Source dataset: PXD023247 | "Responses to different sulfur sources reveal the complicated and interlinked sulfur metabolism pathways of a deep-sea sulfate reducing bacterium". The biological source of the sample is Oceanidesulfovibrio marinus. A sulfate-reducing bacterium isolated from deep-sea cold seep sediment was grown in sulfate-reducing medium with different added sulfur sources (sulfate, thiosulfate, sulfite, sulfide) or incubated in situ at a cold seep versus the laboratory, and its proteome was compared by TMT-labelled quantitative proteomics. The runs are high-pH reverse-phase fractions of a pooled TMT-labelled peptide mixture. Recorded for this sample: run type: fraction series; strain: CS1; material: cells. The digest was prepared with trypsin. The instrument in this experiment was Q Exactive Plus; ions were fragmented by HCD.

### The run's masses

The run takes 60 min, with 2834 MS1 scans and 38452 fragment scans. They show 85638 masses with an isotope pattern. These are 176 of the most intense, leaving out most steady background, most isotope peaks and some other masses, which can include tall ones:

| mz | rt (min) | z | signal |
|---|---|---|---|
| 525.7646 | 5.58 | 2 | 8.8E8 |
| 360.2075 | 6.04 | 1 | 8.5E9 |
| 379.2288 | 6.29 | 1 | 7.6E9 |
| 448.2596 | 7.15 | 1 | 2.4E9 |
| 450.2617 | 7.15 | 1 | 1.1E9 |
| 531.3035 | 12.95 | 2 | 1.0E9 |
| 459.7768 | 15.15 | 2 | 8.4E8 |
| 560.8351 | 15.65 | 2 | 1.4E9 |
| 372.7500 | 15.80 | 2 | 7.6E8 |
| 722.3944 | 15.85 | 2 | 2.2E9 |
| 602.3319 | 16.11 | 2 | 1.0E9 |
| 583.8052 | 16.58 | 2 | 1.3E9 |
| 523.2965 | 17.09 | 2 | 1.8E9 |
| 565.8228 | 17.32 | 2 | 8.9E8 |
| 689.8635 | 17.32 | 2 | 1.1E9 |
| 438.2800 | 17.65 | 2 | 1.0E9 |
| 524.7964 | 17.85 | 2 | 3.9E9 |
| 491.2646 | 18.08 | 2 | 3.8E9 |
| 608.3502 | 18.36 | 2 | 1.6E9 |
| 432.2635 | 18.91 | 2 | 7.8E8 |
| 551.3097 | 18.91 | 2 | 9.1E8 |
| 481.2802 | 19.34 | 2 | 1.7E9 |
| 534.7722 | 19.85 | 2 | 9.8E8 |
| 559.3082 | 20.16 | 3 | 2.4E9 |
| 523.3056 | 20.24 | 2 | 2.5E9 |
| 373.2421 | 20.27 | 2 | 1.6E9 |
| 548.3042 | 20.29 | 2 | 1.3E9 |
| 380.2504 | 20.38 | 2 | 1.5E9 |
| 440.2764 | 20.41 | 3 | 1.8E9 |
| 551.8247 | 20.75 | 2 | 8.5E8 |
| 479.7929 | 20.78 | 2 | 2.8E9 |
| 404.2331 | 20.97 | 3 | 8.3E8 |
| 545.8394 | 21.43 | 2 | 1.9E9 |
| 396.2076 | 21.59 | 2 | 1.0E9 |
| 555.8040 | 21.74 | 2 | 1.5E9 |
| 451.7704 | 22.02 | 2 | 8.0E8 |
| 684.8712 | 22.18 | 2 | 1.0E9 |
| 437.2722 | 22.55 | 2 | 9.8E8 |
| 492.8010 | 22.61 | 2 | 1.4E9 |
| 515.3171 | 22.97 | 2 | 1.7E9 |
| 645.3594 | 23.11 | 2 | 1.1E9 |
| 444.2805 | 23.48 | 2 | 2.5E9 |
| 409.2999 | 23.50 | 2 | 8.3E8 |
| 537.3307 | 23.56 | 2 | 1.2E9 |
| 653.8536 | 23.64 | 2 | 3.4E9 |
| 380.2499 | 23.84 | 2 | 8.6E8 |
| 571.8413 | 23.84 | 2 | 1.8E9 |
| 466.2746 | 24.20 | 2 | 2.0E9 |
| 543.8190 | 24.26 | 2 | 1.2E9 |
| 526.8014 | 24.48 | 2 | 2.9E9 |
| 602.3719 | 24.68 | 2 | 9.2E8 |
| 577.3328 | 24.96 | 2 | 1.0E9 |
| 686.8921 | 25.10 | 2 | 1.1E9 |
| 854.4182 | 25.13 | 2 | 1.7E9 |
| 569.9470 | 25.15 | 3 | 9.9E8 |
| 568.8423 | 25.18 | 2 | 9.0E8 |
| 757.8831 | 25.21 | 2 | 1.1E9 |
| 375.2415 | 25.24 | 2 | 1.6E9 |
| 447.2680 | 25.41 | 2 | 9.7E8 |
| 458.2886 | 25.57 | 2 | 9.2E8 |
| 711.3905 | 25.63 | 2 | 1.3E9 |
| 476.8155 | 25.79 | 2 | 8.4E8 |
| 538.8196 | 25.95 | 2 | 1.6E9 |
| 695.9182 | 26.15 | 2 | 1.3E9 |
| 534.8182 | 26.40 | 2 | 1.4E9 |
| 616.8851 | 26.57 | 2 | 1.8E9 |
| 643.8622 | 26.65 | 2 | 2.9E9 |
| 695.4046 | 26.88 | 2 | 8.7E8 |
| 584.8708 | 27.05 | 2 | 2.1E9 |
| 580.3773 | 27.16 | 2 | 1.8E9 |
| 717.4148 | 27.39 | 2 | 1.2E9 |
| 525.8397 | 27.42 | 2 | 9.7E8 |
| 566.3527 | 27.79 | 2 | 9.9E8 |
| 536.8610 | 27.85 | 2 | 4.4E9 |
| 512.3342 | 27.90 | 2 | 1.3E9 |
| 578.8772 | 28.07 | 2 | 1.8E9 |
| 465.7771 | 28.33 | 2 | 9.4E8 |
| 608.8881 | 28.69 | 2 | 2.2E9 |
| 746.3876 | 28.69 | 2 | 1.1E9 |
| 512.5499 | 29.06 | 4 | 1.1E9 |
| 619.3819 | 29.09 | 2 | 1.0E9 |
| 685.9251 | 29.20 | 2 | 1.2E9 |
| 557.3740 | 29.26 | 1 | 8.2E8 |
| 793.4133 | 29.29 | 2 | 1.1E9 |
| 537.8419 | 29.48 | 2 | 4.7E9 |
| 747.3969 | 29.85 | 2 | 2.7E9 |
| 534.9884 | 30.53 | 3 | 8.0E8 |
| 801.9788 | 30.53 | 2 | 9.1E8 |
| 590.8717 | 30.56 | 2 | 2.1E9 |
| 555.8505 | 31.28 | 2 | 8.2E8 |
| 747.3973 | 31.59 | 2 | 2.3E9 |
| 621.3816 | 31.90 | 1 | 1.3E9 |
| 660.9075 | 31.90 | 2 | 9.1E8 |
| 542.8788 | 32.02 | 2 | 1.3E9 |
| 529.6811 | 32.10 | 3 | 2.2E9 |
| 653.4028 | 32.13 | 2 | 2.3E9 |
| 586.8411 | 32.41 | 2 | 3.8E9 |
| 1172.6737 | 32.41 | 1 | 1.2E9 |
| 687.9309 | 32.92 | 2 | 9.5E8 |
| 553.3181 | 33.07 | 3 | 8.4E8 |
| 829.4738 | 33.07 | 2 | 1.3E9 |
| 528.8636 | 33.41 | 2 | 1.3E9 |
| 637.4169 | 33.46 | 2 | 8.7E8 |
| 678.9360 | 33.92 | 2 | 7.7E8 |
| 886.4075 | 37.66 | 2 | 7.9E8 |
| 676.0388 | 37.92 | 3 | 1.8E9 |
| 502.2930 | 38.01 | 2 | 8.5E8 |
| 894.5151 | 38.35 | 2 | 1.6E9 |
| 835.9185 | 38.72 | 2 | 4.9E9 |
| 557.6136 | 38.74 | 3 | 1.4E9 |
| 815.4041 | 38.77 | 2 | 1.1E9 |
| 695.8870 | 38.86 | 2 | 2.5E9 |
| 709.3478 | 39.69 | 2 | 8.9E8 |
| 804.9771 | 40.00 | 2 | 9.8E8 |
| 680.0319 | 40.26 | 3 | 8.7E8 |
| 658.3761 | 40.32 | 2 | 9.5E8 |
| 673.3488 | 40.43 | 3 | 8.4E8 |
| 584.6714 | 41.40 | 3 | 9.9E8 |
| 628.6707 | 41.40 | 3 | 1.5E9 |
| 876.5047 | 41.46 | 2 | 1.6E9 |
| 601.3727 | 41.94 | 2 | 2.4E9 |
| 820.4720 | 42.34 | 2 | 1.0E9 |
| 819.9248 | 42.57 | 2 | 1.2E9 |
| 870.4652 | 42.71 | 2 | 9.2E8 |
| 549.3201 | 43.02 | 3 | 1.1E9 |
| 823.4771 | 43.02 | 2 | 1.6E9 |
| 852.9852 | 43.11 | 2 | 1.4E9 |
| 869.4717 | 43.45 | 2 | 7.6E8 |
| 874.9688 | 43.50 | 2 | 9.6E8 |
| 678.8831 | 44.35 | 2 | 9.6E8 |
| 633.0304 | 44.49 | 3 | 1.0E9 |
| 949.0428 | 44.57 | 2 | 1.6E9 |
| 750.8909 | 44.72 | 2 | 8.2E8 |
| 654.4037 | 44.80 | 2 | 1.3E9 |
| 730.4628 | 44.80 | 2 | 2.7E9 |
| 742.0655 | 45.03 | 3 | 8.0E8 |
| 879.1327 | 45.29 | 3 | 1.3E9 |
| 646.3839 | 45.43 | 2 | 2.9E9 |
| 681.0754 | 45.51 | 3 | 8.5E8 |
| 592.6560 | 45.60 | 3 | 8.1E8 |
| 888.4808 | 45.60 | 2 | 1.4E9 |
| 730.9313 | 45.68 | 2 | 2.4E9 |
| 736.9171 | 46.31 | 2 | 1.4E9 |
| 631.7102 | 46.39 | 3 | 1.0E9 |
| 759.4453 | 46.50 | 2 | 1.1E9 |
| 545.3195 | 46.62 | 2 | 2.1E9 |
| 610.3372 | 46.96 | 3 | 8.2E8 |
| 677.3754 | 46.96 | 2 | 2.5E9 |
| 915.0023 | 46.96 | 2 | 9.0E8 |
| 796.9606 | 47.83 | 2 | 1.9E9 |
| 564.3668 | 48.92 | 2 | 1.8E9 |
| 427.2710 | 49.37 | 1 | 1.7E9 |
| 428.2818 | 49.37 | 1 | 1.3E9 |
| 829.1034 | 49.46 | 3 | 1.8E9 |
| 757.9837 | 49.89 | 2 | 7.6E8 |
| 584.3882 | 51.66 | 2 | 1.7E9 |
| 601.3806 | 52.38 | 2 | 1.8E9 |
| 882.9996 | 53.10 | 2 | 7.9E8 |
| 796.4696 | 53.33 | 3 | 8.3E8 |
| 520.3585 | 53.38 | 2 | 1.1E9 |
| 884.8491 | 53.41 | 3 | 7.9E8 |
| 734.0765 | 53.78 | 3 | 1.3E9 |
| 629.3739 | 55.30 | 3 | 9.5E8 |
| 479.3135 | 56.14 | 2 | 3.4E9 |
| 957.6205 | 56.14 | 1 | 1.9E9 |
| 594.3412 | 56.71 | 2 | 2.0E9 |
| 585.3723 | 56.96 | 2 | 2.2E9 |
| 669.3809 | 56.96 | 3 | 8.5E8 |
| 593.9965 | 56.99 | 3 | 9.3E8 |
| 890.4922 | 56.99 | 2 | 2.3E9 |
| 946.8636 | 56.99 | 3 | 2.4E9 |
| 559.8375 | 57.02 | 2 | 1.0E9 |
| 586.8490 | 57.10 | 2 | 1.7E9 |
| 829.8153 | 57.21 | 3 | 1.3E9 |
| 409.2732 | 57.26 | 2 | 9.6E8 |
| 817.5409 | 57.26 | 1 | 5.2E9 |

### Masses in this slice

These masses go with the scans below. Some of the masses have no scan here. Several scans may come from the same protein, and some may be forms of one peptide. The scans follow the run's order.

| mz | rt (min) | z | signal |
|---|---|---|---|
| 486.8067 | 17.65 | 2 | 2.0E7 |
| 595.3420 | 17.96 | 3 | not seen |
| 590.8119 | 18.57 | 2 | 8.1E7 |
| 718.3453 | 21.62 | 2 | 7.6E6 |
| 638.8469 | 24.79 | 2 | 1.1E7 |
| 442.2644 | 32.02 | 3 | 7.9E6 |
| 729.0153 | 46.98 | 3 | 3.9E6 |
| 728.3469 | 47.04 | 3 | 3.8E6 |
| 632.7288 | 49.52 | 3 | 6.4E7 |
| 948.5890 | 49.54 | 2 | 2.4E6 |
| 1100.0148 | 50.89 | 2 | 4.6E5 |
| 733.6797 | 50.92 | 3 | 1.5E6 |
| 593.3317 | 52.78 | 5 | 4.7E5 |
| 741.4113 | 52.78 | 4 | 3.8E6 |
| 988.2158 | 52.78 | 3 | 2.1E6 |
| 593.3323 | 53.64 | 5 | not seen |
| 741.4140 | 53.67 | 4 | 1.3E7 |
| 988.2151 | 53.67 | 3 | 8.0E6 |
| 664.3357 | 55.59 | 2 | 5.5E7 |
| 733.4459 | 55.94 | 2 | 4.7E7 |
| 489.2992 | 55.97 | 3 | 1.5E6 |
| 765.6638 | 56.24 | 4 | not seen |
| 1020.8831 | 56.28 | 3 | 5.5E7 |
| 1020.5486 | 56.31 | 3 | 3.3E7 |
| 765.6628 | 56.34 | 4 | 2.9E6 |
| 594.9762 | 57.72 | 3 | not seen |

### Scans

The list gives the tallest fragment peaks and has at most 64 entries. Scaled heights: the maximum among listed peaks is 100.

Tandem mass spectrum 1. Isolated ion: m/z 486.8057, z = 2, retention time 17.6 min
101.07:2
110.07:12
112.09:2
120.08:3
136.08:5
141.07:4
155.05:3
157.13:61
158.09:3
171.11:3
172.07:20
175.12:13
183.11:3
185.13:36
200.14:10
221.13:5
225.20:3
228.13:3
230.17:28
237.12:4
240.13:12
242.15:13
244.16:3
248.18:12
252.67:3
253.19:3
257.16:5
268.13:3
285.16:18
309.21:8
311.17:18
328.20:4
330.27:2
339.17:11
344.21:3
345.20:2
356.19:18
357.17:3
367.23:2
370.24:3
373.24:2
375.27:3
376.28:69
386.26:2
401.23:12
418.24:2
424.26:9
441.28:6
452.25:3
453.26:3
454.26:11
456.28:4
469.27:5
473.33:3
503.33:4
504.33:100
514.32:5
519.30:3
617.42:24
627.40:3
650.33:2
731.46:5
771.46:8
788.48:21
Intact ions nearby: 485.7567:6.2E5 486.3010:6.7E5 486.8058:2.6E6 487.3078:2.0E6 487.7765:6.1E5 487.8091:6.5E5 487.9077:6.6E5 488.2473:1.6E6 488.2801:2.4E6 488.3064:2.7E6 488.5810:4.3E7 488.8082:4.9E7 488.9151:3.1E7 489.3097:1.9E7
Candidate: ALGNIQK[TMT6plex]
Posterior probability: 0.98
From: D-galactarate dehydratase (DQK91_14340, A0A6P1ZDD1)
Assignments: imm Q at 101.07, a2 at 157.13, int. LG at 171.11, int. GN at 172.07, b2 at 185.13, int. NI-CO at 200.14, int. NI at 228.13, whole tag at 230.17, b3 at 242.15, int. LGN at 285.16, a4 at 328.20, b4-NH3 at 339.17, b4 at 356.19, y1 at 376.28, a5 at 441.28, b5-NH3 at 452.25, b5 at 469.27, y2 at 504.33, y3 at 617.42, y4 at 731.46, y5-NH3 at 771.46, y5 at 788.48

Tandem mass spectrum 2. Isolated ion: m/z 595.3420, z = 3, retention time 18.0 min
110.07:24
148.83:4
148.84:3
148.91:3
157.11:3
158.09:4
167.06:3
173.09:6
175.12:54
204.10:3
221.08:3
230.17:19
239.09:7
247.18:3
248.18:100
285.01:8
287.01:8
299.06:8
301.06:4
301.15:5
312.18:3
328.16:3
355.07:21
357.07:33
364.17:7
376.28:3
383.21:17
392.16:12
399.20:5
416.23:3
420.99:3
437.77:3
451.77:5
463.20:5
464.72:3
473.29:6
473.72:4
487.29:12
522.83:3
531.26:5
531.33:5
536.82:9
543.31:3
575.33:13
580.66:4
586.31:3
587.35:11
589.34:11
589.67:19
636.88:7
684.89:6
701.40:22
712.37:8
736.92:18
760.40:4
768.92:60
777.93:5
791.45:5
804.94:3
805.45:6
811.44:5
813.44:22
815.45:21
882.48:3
Candidate: no confident match

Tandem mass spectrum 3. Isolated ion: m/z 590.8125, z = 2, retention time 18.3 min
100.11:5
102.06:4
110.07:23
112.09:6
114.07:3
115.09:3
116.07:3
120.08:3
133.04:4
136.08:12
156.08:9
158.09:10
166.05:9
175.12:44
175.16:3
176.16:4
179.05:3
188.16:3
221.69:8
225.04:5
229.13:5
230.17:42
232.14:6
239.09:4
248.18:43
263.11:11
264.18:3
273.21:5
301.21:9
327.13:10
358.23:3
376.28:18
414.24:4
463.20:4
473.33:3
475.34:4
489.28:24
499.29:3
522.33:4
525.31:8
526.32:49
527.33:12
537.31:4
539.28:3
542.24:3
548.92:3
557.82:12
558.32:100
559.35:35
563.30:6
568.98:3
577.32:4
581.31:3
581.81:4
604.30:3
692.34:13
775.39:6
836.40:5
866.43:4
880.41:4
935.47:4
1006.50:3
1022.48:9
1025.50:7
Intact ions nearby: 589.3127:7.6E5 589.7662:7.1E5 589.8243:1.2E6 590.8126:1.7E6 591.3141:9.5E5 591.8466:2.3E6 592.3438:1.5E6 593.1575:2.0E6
Candidate: [TMT6plex]-AFEDGSVAR
Posterior probability: 0.99
From: Motility associated factor glycosyltransferase family protein (E8L03_09285, A0ABX6NHM6)
Assignments: imm E at 102.06, imm R-NH3 at 112.09, imm F at 120.08, y1-NH3 at 158.09, y1 at 175.12, y2-NH3 at 229.13, whole tag at 230.17, a1 at 273.21, b1 at 301.21, y4-H2O at 414.24, y5 at 489.28, b3 at 577.32, precursor-H2O++ at 581.81, y6 at 604.30, b4 at 692.34, b6 at 836.40, y8 at 880.41, b7 at 935.47, b8 at 1006.50

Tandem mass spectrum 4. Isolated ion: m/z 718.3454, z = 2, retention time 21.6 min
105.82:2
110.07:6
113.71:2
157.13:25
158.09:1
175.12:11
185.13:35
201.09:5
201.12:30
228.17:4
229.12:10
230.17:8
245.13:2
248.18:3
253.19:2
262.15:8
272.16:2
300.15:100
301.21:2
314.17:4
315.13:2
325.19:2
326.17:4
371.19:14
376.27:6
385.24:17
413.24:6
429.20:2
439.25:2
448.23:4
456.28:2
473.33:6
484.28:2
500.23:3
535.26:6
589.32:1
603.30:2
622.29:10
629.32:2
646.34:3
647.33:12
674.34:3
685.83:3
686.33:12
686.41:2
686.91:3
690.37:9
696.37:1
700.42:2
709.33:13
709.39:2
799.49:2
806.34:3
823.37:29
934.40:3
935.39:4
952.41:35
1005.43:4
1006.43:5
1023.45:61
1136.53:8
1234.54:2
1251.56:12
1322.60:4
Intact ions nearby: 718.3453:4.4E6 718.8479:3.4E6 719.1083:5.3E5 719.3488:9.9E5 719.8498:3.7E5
Candidate: LADIAENSSSWSR
Posterior probability: 0.99
From: SnoaL-like domain-containing protein (E8L03_19715, A0ABX6NK71)
Assignments: a2 at 157.13, y1-NH3 at 158.09, y1 at 175.12, b2 at 185.13, int. AE at 201.09, int. DI-CO at 201.12, int. DI at 229.12, y2-NH3 at 245.13, y2 at 262.15, a3 at 272.16, b3 at 300.15, int. IAE at 314.17, int. AEN at 315.13, int. ADIA at 371.19, a4 at 385.24, b4 at 413.24, int. DIAE at 429.20, y3 at 448.23, a5 at 456.28, b5 at 484.28, y4 at 535.26, y5 at 622.29, y6 at 709.33, y7-NH3 at 806.34, y7 at 823.37, y8-H2O at 934.40, y8-NH3 at 935.39, y8 at 952.41, y9-H2O at 1005.43, y9-NH3 at 1006.43, y9 at 1023.45, y10 at 1136.53, y11-NH3 at 1234.54, y11 at 1251.56, y12 at 1322.60

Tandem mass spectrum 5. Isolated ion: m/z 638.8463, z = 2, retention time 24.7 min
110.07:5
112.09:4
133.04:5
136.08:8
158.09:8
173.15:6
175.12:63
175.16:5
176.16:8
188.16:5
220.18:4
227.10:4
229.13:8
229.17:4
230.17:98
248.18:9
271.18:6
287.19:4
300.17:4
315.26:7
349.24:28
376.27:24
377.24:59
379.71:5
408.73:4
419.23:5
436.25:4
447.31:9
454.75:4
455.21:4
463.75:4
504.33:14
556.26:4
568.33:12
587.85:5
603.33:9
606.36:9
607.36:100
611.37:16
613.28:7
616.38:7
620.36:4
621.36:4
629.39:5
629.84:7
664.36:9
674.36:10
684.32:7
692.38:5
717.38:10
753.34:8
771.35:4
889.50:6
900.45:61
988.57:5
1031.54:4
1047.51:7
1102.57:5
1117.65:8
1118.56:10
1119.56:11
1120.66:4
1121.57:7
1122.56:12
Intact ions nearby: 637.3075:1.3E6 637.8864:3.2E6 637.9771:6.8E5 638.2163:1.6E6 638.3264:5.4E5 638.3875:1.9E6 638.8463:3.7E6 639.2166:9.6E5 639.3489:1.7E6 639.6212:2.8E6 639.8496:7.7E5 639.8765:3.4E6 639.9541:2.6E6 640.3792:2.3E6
Candidate: [TMT6plex]-FPENVGSAAR
Posterior probability: 0.99
From: tRNA (cytidine/uridine-2'-O-)-methyltransferase TrmJ (trmJ, A0A6P1ZGV2)
Assignments: imm R-NH3 at 112.09, y1-NH3 at 158.09, y1 at 175.12, y2-NH3 at 229.13, whole tag at 230.17, y3-NH3 at 300.17, a1 at 349.24, b1 at 377.24, b3 at 603.33, precursor-H2O++ at 629.84, y7 at 674.36, b4 at 717.38, y9 at 900.45, b8 at 1031.54, b9 at 1102.57

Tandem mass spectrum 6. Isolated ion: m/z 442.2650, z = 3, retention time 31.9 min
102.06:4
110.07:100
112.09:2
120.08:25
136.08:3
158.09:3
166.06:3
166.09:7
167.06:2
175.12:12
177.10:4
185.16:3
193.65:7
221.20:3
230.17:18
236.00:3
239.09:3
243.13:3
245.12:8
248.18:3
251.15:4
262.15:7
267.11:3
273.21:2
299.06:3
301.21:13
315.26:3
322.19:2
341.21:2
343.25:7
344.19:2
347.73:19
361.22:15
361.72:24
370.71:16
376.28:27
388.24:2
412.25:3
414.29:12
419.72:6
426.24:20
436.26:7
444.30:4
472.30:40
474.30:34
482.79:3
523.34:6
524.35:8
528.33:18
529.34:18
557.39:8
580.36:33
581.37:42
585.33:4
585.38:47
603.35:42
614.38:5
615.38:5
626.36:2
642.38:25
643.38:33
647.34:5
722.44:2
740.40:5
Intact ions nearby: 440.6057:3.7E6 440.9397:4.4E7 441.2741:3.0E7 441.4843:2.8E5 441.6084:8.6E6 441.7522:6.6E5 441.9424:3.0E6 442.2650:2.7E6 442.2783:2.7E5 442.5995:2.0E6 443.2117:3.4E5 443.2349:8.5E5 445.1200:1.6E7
Candidate: [TMT6plex]-IELHELVSR
Posterior probability: 0.99
From: SnoaL-like domain-containing protein (E8L03_19715, A0ABX6NK71)
Assignments: imm E at 102.06, imm H at 110.07, imm R-NH3 at 112.09, y1-NH3 at 158.09, y1 at 175.12, whole tag at 230.17, int. EL at 243.13, y2-NH3 at 245.12, int. LH at 251.15, y2 at 262.15, int. HE at 267.11, a1 at 315.26, b1 at 343.25, y3-NH3 at 344.19, y3 at 361.22, b4++ at 361.72, y6++ at 370.71, b5++ at 426.24, precursor-H2O+++ at 436.26, a2 at 444.30, b2 at 472.30, y4 at 474.30, a3 at 557.39, y5-H2O at 585.33, b3 at 585.38, y5 at 603.35, b4 at 722.44, y6 at 740.40

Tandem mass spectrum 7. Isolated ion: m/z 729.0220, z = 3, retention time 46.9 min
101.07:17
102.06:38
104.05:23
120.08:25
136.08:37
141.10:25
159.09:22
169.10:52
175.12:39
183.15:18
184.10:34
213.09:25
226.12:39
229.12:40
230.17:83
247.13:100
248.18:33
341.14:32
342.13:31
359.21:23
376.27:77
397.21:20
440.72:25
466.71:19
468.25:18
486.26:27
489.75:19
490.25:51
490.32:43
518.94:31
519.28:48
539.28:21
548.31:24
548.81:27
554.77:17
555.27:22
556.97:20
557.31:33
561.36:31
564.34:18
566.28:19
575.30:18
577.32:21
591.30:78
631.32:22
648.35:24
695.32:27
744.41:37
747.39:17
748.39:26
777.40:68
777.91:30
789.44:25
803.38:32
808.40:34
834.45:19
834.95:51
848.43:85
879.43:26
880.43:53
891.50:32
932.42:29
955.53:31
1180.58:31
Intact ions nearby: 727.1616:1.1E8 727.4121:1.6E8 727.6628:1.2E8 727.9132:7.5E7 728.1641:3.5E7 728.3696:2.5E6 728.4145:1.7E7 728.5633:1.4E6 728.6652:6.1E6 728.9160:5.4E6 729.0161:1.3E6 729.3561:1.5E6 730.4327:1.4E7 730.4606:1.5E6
Candidate: [TMT6plex]-EMTPDEAGDSLLEM[Oxidation]MLR via the M+2 peak
Posterior probability: 0.45
Could also be: [TMT6plex]-EMTPDEAGDSLLEMM[Oxidation]LR via the M+2 peak, probability 0.45
The doubt is over which residue is modified.
From: D-galactarate dehydratase (DQK91_14340, A0A6P1ZDD1)
Assignments for the first candidate: imm E at 102.06, imm M at 104.05, y1 at 175.12, whole tag at 230.17, b1 at 359.21, b2 at 490.25, y4 at 566.28, b3 at 591.30, y5-CH4SO at 631.32, y5 at 695.32, y6-CH4SO at 744.41, b5 at 803.38, y6 at 808.40, b6 at 932.42

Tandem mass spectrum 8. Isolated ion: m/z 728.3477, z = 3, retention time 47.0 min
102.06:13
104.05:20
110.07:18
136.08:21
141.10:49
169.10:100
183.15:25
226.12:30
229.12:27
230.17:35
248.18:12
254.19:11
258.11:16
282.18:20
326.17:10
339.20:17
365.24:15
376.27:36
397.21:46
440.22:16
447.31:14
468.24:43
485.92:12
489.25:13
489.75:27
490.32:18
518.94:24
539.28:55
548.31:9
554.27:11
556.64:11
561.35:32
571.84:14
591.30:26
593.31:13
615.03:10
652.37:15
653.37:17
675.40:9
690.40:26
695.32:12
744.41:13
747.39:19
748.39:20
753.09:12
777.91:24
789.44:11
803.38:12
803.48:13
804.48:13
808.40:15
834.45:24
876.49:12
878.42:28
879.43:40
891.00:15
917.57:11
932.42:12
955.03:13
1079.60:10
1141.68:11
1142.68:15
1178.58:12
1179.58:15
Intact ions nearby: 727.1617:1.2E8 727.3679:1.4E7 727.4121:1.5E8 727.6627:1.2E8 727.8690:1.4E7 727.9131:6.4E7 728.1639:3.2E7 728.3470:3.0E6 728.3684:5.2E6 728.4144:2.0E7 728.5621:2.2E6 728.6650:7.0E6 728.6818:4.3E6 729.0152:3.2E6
Candidate: [TMT6plex]-EMTPDEAGDSLLEMM[Oxidation]LR
Posterior probability: 0.50
Could also be: [TMT6plex]-EMTPDEAGDSLLEM[Oxidation]MLR, probability 0.35
The doubt is over which residue is modified.
From: D-galactarate dehydratase (DQK91_14340, A0A6P1ZDD1)
Assignments for the first candidate: imm E at 102.06, imm M at 104.05, whole tag at 230.17, b3 at 591.30, y5 at 695.32, y6-CH4SO at 744.41, b5 at 803.38, y6 at 808.40, b6 at 932.42

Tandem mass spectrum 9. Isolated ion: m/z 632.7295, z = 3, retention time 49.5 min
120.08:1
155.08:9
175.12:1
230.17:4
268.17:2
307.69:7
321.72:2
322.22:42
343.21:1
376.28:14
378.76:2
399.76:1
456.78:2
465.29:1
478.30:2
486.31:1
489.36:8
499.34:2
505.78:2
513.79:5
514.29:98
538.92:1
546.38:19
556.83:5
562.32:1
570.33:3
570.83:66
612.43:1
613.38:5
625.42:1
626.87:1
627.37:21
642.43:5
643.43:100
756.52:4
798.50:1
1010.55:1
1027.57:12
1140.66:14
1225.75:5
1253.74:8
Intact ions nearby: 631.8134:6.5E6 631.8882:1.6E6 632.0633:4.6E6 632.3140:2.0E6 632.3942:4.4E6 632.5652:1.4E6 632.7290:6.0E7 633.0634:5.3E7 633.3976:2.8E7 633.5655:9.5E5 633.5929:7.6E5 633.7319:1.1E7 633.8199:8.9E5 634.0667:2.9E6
Candidate: [TMT6plex]-RLDAINDLIPGLK[TMT6plex]
Posterior probability: 0.99
From: Dabb family protein (DQK91_08860, A0A6P1ZHN5)
Assignments: int. PG at 155.08, whole tag at 230.17, int. IPG at 268.17, b3++ at 307.69, y4++ at 322.22, b4++ at 343.21, y1 at 376.28, y5++ at 378.76, b5++ at 399.76, b6++ at 456.78, y2 at 489.36, b7-NH3++ at 505.78, b7++ at 514.29, y3 at 546.38, b8-NH3++ at 562.32, b8++ at 570.83, y4-H2O at 625.42, b9++ at 627.37, y4 at 643.43, y5 at 756.52, b5 at 798.50, b7-NH3 at 1010.55, b7 at 1027.57, b8 at 1140.66, a9 at 1225.75, b9 at 1253.74

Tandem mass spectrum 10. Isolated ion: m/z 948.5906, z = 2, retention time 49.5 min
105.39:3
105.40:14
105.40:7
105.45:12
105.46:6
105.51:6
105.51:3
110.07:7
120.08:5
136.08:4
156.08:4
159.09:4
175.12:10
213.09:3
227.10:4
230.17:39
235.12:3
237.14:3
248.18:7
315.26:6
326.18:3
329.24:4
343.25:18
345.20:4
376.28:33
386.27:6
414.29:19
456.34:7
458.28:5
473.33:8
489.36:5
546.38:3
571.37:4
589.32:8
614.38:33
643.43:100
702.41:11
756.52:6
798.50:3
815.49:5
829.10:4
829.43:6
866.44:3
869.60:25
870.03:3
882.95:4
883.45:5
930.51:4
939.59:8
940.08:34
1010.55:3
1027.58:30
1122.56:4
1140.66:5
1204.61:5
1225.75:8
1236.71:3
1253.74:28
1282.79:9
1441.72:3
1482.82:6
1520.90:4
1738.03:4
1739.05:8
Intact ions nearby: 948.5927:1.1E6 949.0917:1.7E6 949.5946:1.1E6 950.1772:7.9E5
The same neutral mass as scan 9, in a different charge state and at about the same time. Recurring here: scan 9's b7, b8, b9, y1, y2, y3, y4 and y5.
Candidate: [TMT6plex]-RLDAINDLIPGLK[TMT6plex]
Posterior probability: 0.99
From: Dabb family protein (DQK91_08860, A0A6P1ZHN5)
Assignments: whole tag at 230.17, y1 at 376.28, b1 at 386.27, y2 at 489.36, y3 at 546.38, b3 at 614.38, y4 at 643.43, y5 at 756.52, b5 at 798.50, y6 at 869.60, precursor-H2O++ at 939.59, precursor-NH3++ at 940.08, b7-NH3 at 1010.55, b7 at 1027.58, b8 at 1140.66, a9 at 1225.75, b9-NH3 at 1236.71, b9 at 1253.74, y10 at 1282.79, b12 at 1520.90

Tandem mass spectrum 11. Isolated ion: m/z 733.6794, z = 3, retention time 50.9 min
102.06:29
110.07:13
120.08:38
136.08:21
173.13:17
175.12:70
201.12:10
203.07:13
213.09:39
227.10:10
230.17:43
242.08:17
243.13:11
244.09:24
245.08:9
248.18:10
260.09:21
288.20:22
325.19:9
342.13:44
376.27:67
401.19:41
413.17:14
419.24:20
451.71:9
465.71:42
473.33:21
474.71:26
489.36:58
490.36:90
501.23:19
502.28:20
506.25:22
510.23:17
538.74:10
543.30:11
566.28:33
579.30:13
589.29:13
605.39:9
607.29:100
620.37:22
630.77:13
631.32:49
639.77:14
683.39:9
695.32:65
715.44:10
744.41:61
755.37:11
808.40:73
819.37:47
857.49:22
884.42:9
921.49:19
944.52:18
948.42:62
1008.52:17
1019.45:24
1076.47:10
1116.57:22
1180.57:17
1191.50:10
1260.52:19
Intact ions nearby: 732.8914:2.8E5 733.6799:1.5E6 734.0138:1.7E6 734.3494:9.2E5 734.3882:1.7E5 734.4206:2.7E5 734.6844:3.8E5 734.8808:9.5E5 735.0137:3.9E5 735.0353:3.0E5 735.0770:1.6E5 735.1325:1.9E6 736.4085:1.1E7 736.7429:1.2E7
Candidate: [TMT6plex]-EM[Oxidation]TPDEAGDSLLEM[Oxidation]MLR
Posterior probability: 0.85
Could also be: [TMT6plex]-EM[Oxidation]TPDEAGDSLLEMM[Oxidation]LR, probability 0.15
The doubt is over which residue is modified.
From: D-galactarate dehydratase (DQK91_14340, A0A6P1ZDD1)
Assignments for the first candidate: imm E at 102.06, y1 at 175.12, whole tag at 230.17, int. GDS-H2O at 242.08, int. AGD at 244.09, int. GDS at 260.09, y2 at 288.20, int. PDE at 342.13, int. PDEA at 413.17, y3 at 419.24, y4-CH4SO at 502.28, b2 at 506.25, b3-CH4SO at 543.30, y4 at 566.28, a3 at 579.30, b3-H2O at 589.29, b3 at 607.29, y5-CH4SO at 631.32, y5 at 695.32, y6-CH4SO at 744.41, b5-CH4SO at 755.37, y6 at 808.40, b5 at 819.37, y7-CH4SO at 857.49, b6-CH4SO at 884.42, y7 at 921.49, y8-CH4SO at 944.52, b6 at 948.42, y8 at 1008.52, b7 at 1019.45, b8 at 1076.47, y10-CH4SO at 1116.57, y10 at 1180.57, b9 at 1191.50, b10-H2O at 1260.52

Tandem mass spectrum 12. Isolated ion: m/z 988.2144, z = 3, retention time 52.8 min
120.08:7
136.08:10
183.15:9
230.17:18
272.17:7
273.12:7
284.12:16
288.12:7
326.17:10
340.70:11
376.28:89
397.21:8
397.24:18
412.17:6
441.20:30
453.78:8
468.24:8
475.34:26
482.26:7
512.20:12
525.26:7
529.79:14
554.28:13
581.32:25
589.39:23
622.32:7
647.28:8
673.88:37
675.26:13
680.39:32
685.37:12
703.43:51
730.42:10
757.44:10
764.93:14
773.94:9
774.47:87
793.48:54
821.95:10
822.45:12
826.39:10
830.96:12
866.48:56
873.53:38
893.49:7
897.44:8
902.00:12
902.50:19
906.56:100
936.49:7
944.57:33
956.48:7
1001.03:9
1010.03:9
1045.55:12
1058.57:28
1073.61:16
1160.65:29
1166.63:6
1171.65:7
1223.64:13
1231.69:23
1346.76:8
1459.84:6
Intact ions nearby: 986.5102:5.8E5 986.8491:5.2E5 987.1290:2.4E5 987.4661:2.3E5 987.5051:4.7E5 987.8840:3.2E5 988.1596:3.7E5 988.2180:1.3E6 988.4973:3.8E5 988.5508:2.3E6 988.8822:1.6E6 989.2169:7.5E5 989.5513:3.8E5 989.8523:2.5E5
Candidate: [TMT6plex]-N[Deamidated]HVVILPLDDLSNAASEAVANNVK[TMT6plex]
Posterior probability: 0.98
From: D-galactarate dehydratase (DQK91_14340, A0A6P1ZDD1)
Assignments: whole tag at 230.17, int. SNA at 273.12, int. ASE at 288.12, int. PLD at 326.17, b4++ at 340.70, y1 at 376.28, b5++ at 397.24, int. PLDD at 441.20, b6++ at 453.78, y2 at 475.34, b2 at 482.26, int. PLDDL at 554.28, b3 at 581.32, y3 at 589.39, b10++ at 673.88, b4 at 680.39, y4 at 703.43, b11++ at 730.42, y5-NH3 at 757.44, b12-H2O++ at 764.93, b12++ at 773.94, y5 at 774.47, b5 at 793.48, b13-H2O++ at 821.95, b13-H2O++ M+1 at 822.45, b13++ at 830.96, b14++ at 866.48, y6 at 873.53, b15-NH3++ at 893.49, b15++ at 902.00, b15++ M+1 at 902.50, b6 at 906.56, y7 at 944.57, b17-H2O++ at 1001.03, b17++ at 1010.03, b18++ at 1045.55, y8 at 1073.61, y9 at 1160.65, y10 at 1231.69, b10 at 1346.76, b11 at 1459.84

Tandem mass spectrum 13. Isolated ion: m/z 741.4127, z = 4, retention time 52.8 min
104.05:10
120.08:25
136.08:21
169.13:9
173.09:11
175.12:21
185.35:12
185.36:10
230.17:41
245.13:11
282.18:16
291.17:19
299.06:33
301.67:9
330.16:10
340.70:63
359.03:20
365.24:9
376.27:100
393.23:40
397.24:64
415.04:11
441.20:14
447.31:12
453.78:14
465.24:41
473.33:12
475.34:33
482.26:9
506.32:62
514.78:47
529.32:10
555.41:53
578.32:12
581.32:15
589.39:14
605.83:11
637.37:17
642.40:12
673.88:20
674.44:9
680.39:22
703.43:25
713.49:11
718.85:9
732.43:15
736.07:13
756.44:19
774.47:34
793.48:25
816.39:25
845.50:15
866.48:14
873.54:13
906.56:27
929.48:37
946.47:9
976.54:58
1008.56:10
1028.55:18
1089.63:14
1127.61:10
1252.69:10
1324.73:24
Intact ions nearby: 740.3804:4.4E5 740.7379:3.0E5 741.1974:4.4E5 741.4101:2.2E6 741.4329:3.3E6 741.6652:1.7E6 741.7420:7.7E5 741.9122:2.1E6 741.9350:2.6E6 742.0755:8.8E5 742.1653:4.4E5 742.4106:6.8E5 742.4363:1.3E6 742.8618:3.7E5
Same neutral mass as scan 12, at another charge and at about the same time. The peaks in common include that scan's b10++, b14++, y1, y2, y3, y4, y5 and y6.
Candidate: [TMT6plex]-N[Deamidated]HVVILPLDDLSNAASEAVANNVK[TMT6plex]
Posterior probability: 0.95
From: D-galactarate dehydratase (DQK91_14340, A0A6P1ZDD1)
Assignments: whole tag at 230.17, b3++ at 291.17, b4++ at 340.70, y1 at 376.27, b5++ at 397.24, int. PLDD at 441.20, b6++ at 453.78, y2 at 475.34, b2 at 482.26, b3 at 581.32, y3 at 589.39, b10++ at 673.88, b4 at 680.39, y4 at 703.43, y5 at 774.47, b5 at 793.48, b14++ at 866.48, y6 at 873.54, b6 at 906.56

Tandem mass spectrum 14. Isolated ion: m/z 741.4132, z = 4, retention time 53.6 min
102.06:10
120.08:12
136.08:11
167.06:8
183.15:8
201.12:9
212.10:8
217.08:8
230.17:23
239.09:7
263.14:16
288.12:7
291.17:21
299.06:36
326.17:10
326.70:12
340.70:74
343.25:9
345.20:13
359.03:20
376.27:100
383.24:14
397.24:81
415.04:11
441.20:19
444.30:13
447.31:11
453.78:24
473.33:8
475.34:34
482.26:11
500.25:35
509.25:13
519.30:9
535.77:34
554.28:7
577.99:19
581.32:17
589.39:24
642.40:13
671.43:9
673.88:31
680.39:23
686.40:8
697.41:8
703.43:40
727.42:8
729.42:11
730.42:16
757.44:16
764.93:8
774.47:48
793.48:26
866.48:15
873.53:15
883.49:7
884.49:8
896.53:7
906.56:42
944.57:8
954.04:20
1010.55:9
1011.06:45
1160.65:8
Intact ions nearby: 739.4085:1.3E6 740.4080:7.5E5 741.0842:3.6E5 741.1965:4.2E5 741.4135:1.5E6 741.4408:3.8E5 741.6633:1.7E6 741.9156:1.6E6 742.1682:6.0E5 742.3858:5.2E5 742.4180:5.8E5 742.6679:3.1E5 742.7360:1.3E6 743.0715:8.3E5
The same precursor as scan 13. The peaks in common include that scan's b10++, b14++, y1, y2, y3, y4, y5 and y6.
Candidate: [TMT6plex]-N[Deamidated]HVVILPLDDLSNAASEAVANNVK[TMT6plex]
Posterior probability: 0.99
From: D-galactarate dehydratase (DQK91_14340, A0A6P1ZDD1)
Assignments: imm E at 102.06, int. LS at 201.12, int. SE at 217.08, whole tag at 230.17, int. ASE at 288.12, b3++ at 291.17, int. PLD at 326.17, b4++ at 340.70, b1 at 345.20, y1 at 376.27, b5++ at 397.24, int. PLDD at 441.20, b6++ at 453.78, y2 at 475.34, b2 at 482.26, int. PLDDL at 554.28, b3 at 581.32, y3 at 589.39, b10++ at 673.88, b4 at 680.39, y4-NH3 at 686.40, y4 at 703.43, b11++ at 730.42, y5-NH3 at 757.44, b12-H2O++ at 764.93, y5 at 774.47, b5 at 793.48, b14++ at 866.48, y6 at 873.53, b6 at 906.56, y7 at 944.57, y9 at 1160.65

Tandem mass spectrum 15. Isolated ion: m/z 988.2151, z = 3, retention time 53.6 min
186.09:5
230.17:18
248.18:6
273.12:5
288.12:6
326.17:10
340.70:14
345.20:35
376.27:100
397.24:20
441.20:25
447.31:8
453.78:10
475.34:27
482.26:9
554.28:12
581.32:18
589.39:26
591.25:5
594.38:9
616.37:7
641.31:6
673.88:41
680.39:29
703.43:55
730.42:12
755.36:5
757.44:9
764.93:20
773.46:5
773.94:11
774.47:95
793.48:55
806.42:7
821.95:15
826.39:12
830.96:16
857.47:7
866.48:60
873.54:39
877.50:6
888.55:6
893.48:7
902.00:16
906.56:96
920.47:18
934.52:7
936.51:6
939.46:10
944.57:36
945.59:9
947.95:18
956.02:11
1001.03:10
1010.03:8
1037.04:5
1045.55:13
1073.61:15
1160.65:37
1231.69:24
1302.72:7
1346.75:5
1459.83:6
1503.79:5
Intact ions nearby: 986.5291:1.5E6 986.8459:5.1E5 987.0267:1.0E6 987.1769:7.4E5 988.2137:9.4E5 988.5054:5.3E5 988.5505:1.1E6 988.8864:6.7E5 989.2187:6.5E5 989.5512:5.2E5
Same neutral mass as scan 14, in a different charge state and at about the same time. The peaks in common include scan 14's y1, y2, y3, y4, y5, y6, y7 and y9.
Candidate: [TMT6plex]-N[Deamidated]HVVILPLDDLSNAASEAVANNVK[TMT6plex]
Posterior probability: 0.99
From: D-galactarate dehydratase (DQK91_14340, A0A6P1ZDD1)
Assignments: int. NA at 186.09, whole tag at 230.17, int. SNA at 273.12, int. ASE at 288.12, int. PLD at 326.17, b4++ at 340.70, b1 at 345.20, y1 at 376.27, b5++ at 397.24, int. PLDD at 441.20, b6++ at 453.78, y2 at 475.34, b2 at 482.26, int. PLDDL at 554.28, b3 at 581.32, y3 at 589.39, b9++ at 616.37, int. PLDDLS at 641.31, b10++ at 673.88, b4 at 680.39, y4 at 703.43, b11++ at 730.42, y5-NH3 at 757.44, b12-H2O++ at 764.93, b12++ at 773.94, y5 at 774.47, b5 at 793.48, b13-H2O++ at 821.95, b13++ at 830.96, b14-H2O++ at 857.47, b14++ at 866.48, y6 at 873.54, b6-H2O at 888.55, b15-NH3++ at 893.48, b15++ at 902.00, b6 at 906.56, b16-H2O++ at 936.51, y7 at 944.57, b17-H2O++ at 1001.03, b17++ at 1010.03, b18-NH3++ at 1037.04, b18++ at 1045.55, y8 at 1073.61, y9 at 1160.65, y10 at 1231.69, y11 at 1302.72, b10 at 1346.75, b11 at 1459.83, y13 at 1503.79

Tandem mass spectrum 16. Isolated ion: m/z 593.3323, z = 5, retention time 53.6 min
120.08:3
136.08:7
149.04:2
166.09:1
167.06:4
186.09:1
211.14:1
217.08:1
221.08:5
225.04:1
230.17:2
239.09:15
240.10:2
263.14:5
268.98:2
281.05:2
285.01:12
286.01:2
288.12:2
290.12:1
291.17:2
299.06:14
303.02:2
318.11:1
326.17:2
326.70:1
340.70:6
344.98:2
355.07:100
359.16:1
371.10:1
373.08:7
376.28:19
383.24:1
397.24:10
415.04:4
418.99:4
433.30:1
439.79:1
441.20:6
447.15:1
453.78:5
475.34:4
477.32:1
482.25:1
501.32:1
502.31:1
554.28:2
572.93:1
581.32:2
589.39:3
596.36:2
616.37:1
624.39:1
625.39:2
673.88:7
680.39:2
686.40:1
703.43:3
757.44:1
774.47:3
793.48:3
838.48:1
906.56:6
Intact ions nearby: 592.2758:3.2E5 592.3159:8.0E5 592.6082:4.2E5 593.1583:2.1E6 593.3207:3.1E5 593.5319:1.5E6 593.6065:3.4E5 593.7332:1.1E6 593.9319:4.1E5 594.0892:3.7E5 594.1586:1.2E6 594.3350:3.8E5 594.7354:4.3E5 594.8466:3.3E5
The same neutral mass as scan 14, at another charge and at about the same time. Shared peaks include scan 14's b6, b6++, b10++, y1, y2, y3, y4 and y5.
Candidate: [TMT6plex]-N[Deamidated]HVVILPLDDLSNAASEAVANNVK[TMT6plex]
Posterior probability: 0.95
From: D-galactarate dehydratase (DQK91_14340, A0A6P1ZDD1)
Assignments: whole tag at 230.17, int. ASE at 288.12, b3++ at 291.17, int. PLD at 326.17, b4++ at 340.70, int. AASE at 359.16, y1 at 376.28, b5++ at 397.24, int. PLDD at 441.20, b6++ at 453.78, y2 at 475.34, b2 at 482.25, b7++ at 502.31, int. PLDDL at 554.28, b3 at 581.32, y3 at 589.39, b9++ at 616.37, b10++ at 673.88, b4 at 680.39, y4-NH3 at 686.40, y4 at 703.43, y5-NH3 at 757.44, y5 at 774.47, b5 at 793.48, b6 at 906.56

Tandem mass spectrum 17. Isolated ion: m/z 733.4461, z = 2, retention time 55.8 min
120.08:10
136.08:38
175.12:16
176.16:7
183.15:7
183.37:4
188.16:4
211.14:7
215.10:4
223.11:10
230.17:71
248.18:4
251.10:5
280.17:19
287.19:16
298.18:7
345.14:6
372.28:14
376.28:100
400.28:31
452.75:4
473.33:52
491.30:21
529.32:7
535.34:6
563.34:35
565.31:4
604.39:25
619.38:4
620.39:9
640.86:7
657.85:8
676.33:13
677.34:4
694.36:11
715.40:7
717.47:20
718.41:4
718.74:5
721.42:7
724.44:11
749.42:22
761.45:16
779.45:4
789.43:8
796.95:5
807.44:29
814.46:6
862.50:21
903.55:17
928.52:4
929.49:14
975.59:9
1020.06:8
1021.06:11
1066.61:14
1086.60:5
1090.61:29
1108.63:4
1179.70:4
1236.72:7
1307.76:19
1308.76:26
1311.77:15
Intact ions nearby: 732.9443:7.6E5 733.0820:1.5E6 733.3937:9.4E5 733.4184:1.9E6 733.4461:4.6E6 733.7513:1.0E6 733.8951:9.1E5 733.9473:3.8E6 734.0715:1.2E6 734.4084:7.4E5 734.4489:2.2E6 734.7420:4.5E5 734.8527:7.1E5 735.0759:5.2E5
Candidate: [TMT6plex]-GLYWLLDK[TMT6plex]
Posterior probability: 0.99
From: Na(+)/H(+) antiporter subunit D (E8L03_01100, A0ABX6NBI7)
Assignments: imm Y at 136.08, whole tag at 230.17, b1 at 287.19, a2 at 372.28, y1 at 376.28, b2 at 400.28, y2 at 491.30, a3 at 535.34, b3 at 563.34, y3 at 604.39, y4 at 717.47, a4 at 721.42, precursor-H2O++ at 724.44, b4 at 749.42, b5 at 862.50, y5 at 903.55, b6 at 975.59, y6 at 1066.61, b7 at 1090.61, y7 at 1179.70

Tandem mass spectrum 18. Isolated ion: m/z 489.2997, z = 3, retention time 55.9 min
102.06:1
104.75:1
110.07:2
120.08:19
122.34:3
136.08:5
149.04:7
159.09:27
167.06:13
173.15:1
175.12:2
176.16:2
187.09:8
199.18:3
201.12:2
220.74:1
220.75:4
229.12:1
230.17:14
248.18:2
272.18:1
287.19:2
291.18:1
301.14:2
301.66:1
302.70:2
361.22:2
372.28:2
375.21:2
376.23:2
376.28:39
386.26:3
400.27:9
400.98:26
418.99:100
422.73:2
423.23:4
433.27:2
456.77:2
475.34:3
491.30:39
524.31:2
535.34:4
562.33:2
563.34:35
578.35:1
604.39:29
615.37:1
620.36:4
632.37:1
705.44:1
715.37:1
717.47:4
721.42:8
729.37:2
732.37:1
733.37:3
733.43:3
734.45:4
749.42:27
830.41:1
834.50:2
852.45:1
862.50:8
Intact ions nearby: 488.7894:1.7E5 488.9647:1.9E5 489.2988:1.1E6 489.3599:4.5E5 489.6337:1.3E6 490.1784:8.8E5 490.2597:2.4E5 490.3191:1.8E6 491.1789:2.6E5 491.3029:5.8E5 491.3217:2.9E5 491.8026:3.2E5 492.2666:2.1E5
Same neutral mass as scan 17, in a different charge state and at about the same time. Recurring here: that scan's b2, b3, b4, b5, y1, y2, y3 and y4.
Candidate: [TMT6plex]-GLYWLLDK[TMT6plex]
Posterior probability: 0.99
From: Na(+)/H(+) antiporter subunit D (E8L03_01100, A0ABX6NBI7)
Assignments: imm Y at 136.08, imm W at 159.09, int. LD-CO at 201.12, int. LD at 229.12, whole tag at 230.17, b1 at 287.19, y3++ at 302.70, a2 at 372.28, y1 at 376.28, b2 at 400.27, y2 at 491.30, a3 at 535.34, b3 at 563.34, y3 at 604.39, y4 at 717.47, a4 at 721.42, b4 at 749.42, a5 at 834.50, b5 at 862.50

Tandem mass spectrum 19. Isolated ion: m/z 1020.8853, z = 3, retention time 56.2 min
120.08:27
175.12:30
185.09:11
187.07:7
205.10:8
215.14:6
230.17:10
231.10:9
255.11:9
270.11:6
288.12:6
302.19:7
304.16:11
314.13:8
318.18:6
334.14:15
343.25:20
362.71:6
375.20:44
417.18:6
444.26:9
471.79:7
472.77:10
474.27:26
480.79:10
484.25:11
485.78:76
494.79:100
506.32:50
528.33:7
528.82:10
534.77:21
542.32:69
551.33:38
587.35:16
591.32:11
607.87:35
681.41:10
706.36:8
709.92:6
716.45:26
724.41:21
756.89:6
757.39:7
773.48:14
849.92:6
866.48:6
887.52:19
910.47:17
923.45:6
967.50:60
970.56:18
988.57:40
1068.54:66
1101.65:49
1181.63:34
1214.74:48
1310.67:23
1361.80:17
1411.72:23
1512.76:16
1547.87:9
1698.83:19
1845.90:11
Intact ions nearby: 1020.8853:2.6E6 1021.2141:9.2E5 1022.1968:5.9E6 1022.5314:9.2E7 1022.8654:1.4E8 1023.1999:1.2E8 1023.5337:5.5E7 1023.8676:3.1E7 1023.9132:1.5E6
Candidate: [TMT6plex]-LYPLGNTLLFGETTELTGGEHLVAER via the M+1 peak
Posterior probability: 0.99
From: D-galactarate dehydratase (DQK91_14340, A0A6P1ZDD1)
Assignments: imm F at 120.08, y1 at 175.12, int. GE at 187.07, int. FG at 205.10, int. TL at 215.14, whole tag at 230.17, int. ET at 231.10, int. GET-H2O at 270.11, int. GET at 288.12, y2 at 304.16, int. LFG at 318.18, int. FGE at 334.14, b1 at 343.25, y6++ at 362.71, y3 at 375.20, y4 at 474.27, y9++ at 484.25, b2 at 506.32, y10++ at 534.77, y5 at 587.35, y11++ at 591.32, y13++ at 706.36, b4 at 716.45, y6 at 724.41, y14++ at 756.89, y14++ M+1 at 757.39, b5 at 773.48, y16++ at 849.92, b6 at 887.52, y8 at 910.47, y17++ at 923.45, y9 at 967.50, b7-H2O at 970.56, b7 at 988.57, y10 at 1068.54, b8 at 1101.65, y11 at 1181.63, b9 at 1214.74, y12 at 1310.67, b10 at 1361.80, y13 at 1411.72, y14 at 1512.76, b12 at 1547.87, y16 at 1698.83, y17 at 1845.90

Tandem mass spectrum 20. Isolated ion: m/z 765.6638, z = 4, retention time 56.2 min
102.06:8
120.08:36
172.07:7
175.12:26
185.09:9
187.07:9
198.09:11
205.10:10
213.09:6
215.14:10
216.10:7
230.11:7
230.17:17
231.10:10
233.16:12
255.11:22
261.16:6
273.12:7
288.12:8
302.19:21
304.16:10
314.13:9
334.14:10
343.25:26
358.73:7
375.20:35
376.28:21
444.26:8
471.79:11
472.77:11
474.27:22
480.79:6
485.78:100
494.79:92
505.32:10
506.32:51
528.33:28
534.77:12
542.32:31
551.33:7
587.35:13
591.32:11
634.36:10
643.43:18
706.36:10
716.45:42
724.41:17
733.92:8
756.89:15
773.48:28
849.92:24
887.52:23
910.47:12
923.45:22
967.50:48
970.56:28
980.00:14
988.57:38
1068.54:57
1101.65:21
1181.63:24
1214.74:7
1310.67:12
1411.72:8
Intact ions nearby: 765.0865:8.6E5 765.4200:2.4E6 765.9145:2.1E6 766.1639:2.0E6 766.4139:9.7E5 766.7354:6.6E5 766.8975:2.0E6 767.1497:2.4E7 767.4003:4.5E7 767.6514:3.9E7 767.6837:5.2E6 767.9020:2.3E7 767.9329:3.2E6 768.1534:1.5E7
Candidate: [TMT6plex]-LYPLGNTLLFGETTELTGGEHLVAER
Posterior probability: 0.99
From: D-galactarate dehydratase (DQK91_14340, A0A6P1ZDD1)
Assignments: imm E at 102.06, imm F at 120.08, int. GN at 172.07, y1 at 175.12, int. GE at 187.07, int. NT-H2O at 198.09, int. FG at 205.10, int. ET-H2O at 213.09, int. TL at 215.14, int. NT at 216.10, whole tag at 230.17, int. ET at 231.10, int. LF-CO at 233.16, int. GNT-H2O at 255.11, int. LF at 261.16, int. GNT at 273.12, int. GET at 288.12, y2 at 304.16, int. FGE at 334.14, b1 at 343.25, y3 at 375.20, y4 at 474.27, b2 at 506.32, y10++ at 534.77, y5 at 587.35, y11++ at 591.32, y13++ at 706.36, b4 at 716.45, y6 at 724.41, y14++ at 756.89, b5 at 773.48, y16++ at 849.92, b6 at 887.52, y8 at 910.47, y17++ at 923.45, y9 at 967.50, b7-H2O at 970.56, y18++ at 980.00, b7 at 988.57, y10 at 1068.54, b8 at 1101.65, y11 at 1181.63, b9 at 1214.74, y12 at 1310.67, y13 at 1411.72

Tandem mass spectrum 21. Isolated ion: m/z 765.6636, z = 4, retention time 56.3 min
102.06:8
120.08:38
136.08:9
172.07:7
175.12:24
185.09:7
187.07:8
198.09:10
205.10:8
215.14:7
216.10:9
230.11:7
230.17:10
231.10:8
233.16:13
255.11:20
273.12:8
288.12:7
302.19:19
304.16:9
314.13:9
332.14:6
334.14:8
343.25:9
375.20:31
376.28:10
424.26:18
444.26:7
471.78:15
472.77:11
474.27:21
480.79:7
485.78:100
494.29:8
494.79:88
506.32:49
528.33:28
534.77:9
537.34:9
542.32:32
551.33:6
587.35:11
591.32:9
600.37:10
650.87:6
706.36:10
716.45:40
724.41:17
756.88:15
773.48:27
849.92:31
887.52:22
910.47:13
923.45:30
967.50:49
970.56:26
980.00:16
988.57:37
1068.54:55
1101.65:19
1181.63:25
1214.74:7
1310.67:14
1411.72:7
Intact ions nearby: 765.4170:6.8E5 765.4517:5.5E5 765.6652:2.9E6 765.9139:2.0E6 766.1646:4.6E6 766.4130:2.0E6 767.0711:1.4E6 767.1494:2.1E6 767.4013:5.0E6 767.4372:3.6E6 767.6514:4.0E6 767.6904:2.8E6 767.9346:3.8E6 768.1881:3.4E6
Same precursor as scan 20 and at about the same time. The peaks in common include scan 20's y11++, y12, y13, y13++, y14++, y16++, y17++ and y18++.
Candidate: [TMT6plex]-LYPLGNTLLFGETTELTGGEHLVAER
Posterior probability: 0.99
From: D-galactarate dehydratase (DQK91_14340, A0A6P1ZDD1)
Assignments: imm E at 102.06, imm F at 120.08, imm Y at 136.08, int. GN at 172.07, y1 at 175.12, int. GE at 187.07, int. NT-H2O at 198.09, int. FG at 205.10, int. TL at 215.14, int. NT at 216.10, whole tag at 230.17, int. ET at 231.10, int. GNT-H2O at 255.11, int. GNT at 273.12, int. GET at 288.12, y2 at 304.16, int. ETT-H2O at 314.13, int. ETT at 332.14, int. FGE at 334.14, b1 at 343.25, y3 at 375.20, y4 at 474.27, b2 at 506.32, y10++ at 534.77, y5 at 587.35, y11++ at 591.32, y13++ at 706.36, b4 at 716.45, y6 at 724.41, y14++ at 756.88, b5 at 773.48, y16++ at 849.92, b6 at 887.52, y8 at 910.47, y17++ at 923.45, y9 at 967.50, b7-H2O at 970.56, y18++ at 980.00, b7 at 988.57, y10 at 1068.54, b8 at 1101.65, y11 at 1181.63, b9 at 1214.74, y12 at 1310.67, y13 at 1411.72

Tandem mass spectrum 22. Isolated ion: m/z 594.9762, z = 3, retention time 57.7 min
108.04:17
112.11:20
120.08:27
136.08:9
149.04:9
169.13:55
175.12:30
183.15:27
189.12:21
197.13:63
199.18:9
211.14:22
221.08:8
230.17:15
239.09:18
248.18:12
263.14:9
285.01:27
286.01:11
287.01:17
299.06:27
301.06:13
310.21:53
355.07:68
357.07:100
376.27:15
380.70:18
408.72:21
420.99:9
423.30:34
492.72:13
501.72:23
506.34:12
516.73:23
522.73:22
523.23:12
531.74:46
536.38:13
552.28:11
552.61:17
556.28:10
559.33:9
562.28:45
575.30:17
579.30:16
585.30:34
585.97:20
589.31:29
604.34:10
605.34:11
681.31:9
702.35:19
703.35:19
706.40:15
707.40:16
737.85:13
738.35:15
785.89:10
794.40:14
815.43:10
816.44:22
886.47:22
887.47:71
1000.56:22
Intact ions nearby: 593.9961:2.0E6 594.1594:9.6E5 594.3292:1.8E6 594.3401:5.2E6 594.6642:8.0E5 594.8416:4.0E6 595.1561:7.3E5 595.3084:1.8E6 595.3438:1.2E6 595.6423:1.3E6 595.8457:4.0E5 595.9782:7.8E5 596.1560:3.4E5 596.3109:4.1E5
Candidate: not identified

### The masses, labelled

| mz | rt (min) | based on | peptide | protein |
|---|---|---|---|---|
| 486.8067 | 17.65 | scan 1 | ALGNIQK[TMT6plex] | D-galactarate dehydratase (A0A6P1ZDD1) |
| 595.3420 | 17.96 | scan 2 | unlabelled | - |
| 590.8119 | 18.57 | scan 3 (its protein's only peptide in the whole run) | [TMT6plex]-AFEDGSVAR | Motility associated factor glycosyltransferase family protein (A0ABX6NHM6) (rests on one peptide) |
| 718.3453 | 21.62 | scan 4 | LADIAENSSSWSR | SnoaL-like domain-containing protein (A0ABX6NK71) |
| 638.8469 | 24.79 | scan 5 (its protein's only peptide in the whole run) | [TMT6plex]-FPENVGSAAR | trmJ (rests on one peptide) |
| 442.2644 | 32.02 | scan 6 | [TMT6plex]-IELHELVSR | SnoaL-like domain-containing protein (A0ABX6NK71) |
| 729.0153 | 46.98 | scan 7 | [TMT6plex]-EMTPDEAGDSLLEM[Oxidation]MLR via the M+2 peak (site uncertain) | D-galactarate dehydratase (A0A6P1ZDD1) |
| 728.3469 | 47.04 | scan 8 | [TMT6plex]-EMTPDEAGDSLLEMM[Oxidation]LR (site uncertain) | D-galactarate dehydratase (A0A6P1ZDD1) |
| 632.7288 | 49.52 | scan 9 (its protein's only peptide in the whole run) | [TMT6plex]-RLDAINDLIPGLK[TMT6plex] | Dabb family protein (A0A6P1ZHN5) (rests on one peptide) |
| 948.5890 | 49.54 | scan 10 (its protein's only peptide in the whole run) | [TMT6plex]-RLDAINDLIPGLK[TMT6plex] | Dabb family protein (A0A6P1ZHN5) (rests on one peptide) |
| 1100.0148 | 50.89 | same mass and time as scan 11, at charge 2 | [TMT6plex]-EM[Oxidation]TPDEAGDSLLEM[Oxidation]MLR (site uncertain) | D-galactarate dehydratase (A0A6P1ZDD1) |
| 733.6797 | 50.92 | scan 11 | [TMT6plex]-EM[Oxidation]TPDEAGDSLLEM[Oxidation]MLR (site uncertain) | D-galactarate dehydratase (A0A6P1ZDD1) |
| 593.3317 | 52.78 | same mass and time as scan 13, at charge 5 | [TMT6plex]-N[Deamidated]HVVILPLDDLSNAASEAVANNVK[TMT6plex] | D-galactarate dehydratase (A0A6P1ZDD1) |
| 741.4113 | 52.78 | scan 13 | [TMT6plex]-N[Deamidated]HVVILPLDDLSNAASEAVANNVK[TMT6plex] | D-galactarate dehydratase (A0A6P1ZDD1) |
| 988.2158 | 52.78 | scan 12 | [TMT6plex]-N[Deamidated]HVVILPLDDLSNAASEAVANNVK[TMT6plex] | D-galactarate dehydratase (A0A6P1ZDD1) |
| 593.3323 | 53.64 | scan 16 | [TMT6plex]-N[Deamidated]HVVILPLDDLSNAASEAVANNVK[TMT6plex] | D-galactarate dehydratase (A0A6P1ZDD1) |
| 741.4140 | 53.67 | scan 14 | [TMT6plex]-N[Deamidated]HVVILPLDDLSNAASEAVANNVK[TMT6plex] | D-galactarate dehydratase (A0A6P1ZDD1) |
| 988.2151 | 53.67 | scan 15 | [TMT6plex]-N[Deamidated]HVVILPLDDLSNAASEAVANNVK[TMT6plex] | D-galactarate dehydratase (A0A6P1ZDD1) |
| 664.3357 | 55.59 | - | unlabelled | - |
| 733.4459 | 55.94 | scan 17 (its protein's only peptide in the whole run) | [TMT6plex]-GLYWLLDK[TMT6plex] | Na(+)/H(+) antiporter subunit D (A0ABX6NBI7) (rests on one peptide) |
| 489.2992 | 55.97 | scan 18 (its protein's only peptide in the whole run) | [TMT6plex]-GLYWLLDK[TMT6plex] | Na(+)/H(+) antiporter subunit D (A0ABX6NBI7) (rests on one peptide) |
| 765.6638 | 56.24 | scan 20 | [TMT6plex]-LYPLGNTLLFGETTELTGGEHLVAER | D-galactarate dehydratase (A0A6P1ZDD1) |
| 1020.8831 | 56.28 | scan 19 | [TMT6plex]-LYPLGNTLLFGETTELTGGEHLVAER via the M+1 peak | D-galactarate dehydratase (A0A6P1ZDD1) |
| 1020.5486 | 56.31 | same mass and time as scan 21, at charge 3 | [TMT6plex]-LYPLGNTLLFGETTELTGGEHLVAER | D-galactarate dehydratase (A0A6P1ZDD1) |
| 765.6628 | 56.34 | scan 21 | [TMT6plex]-LYPLGNTLLFGETTELTGGEHLVAER | D-galactarate dehydratase (A0A6P1ZDD1) |
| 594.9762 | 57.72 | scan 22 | unlabelled | - |

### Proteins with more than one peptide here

- Scans 1, 7, 8, 11, 12, 13, 14, 15, 16, 19, 20 and 21: 4 peptides of D-galactarate dehydratase (DQK91_14340, A0A6P1ZDD1). These scans cover residues 19-42, 172-197, 247-253 and 344-360 of its 386 residues.
- Scans 4 and 6: 2 peptides of SnoaL-like domain-containing protein (E8L03_19715, A0ABX6NK71). These scans cover residues 4-16 and 26-34 of its 154 residues.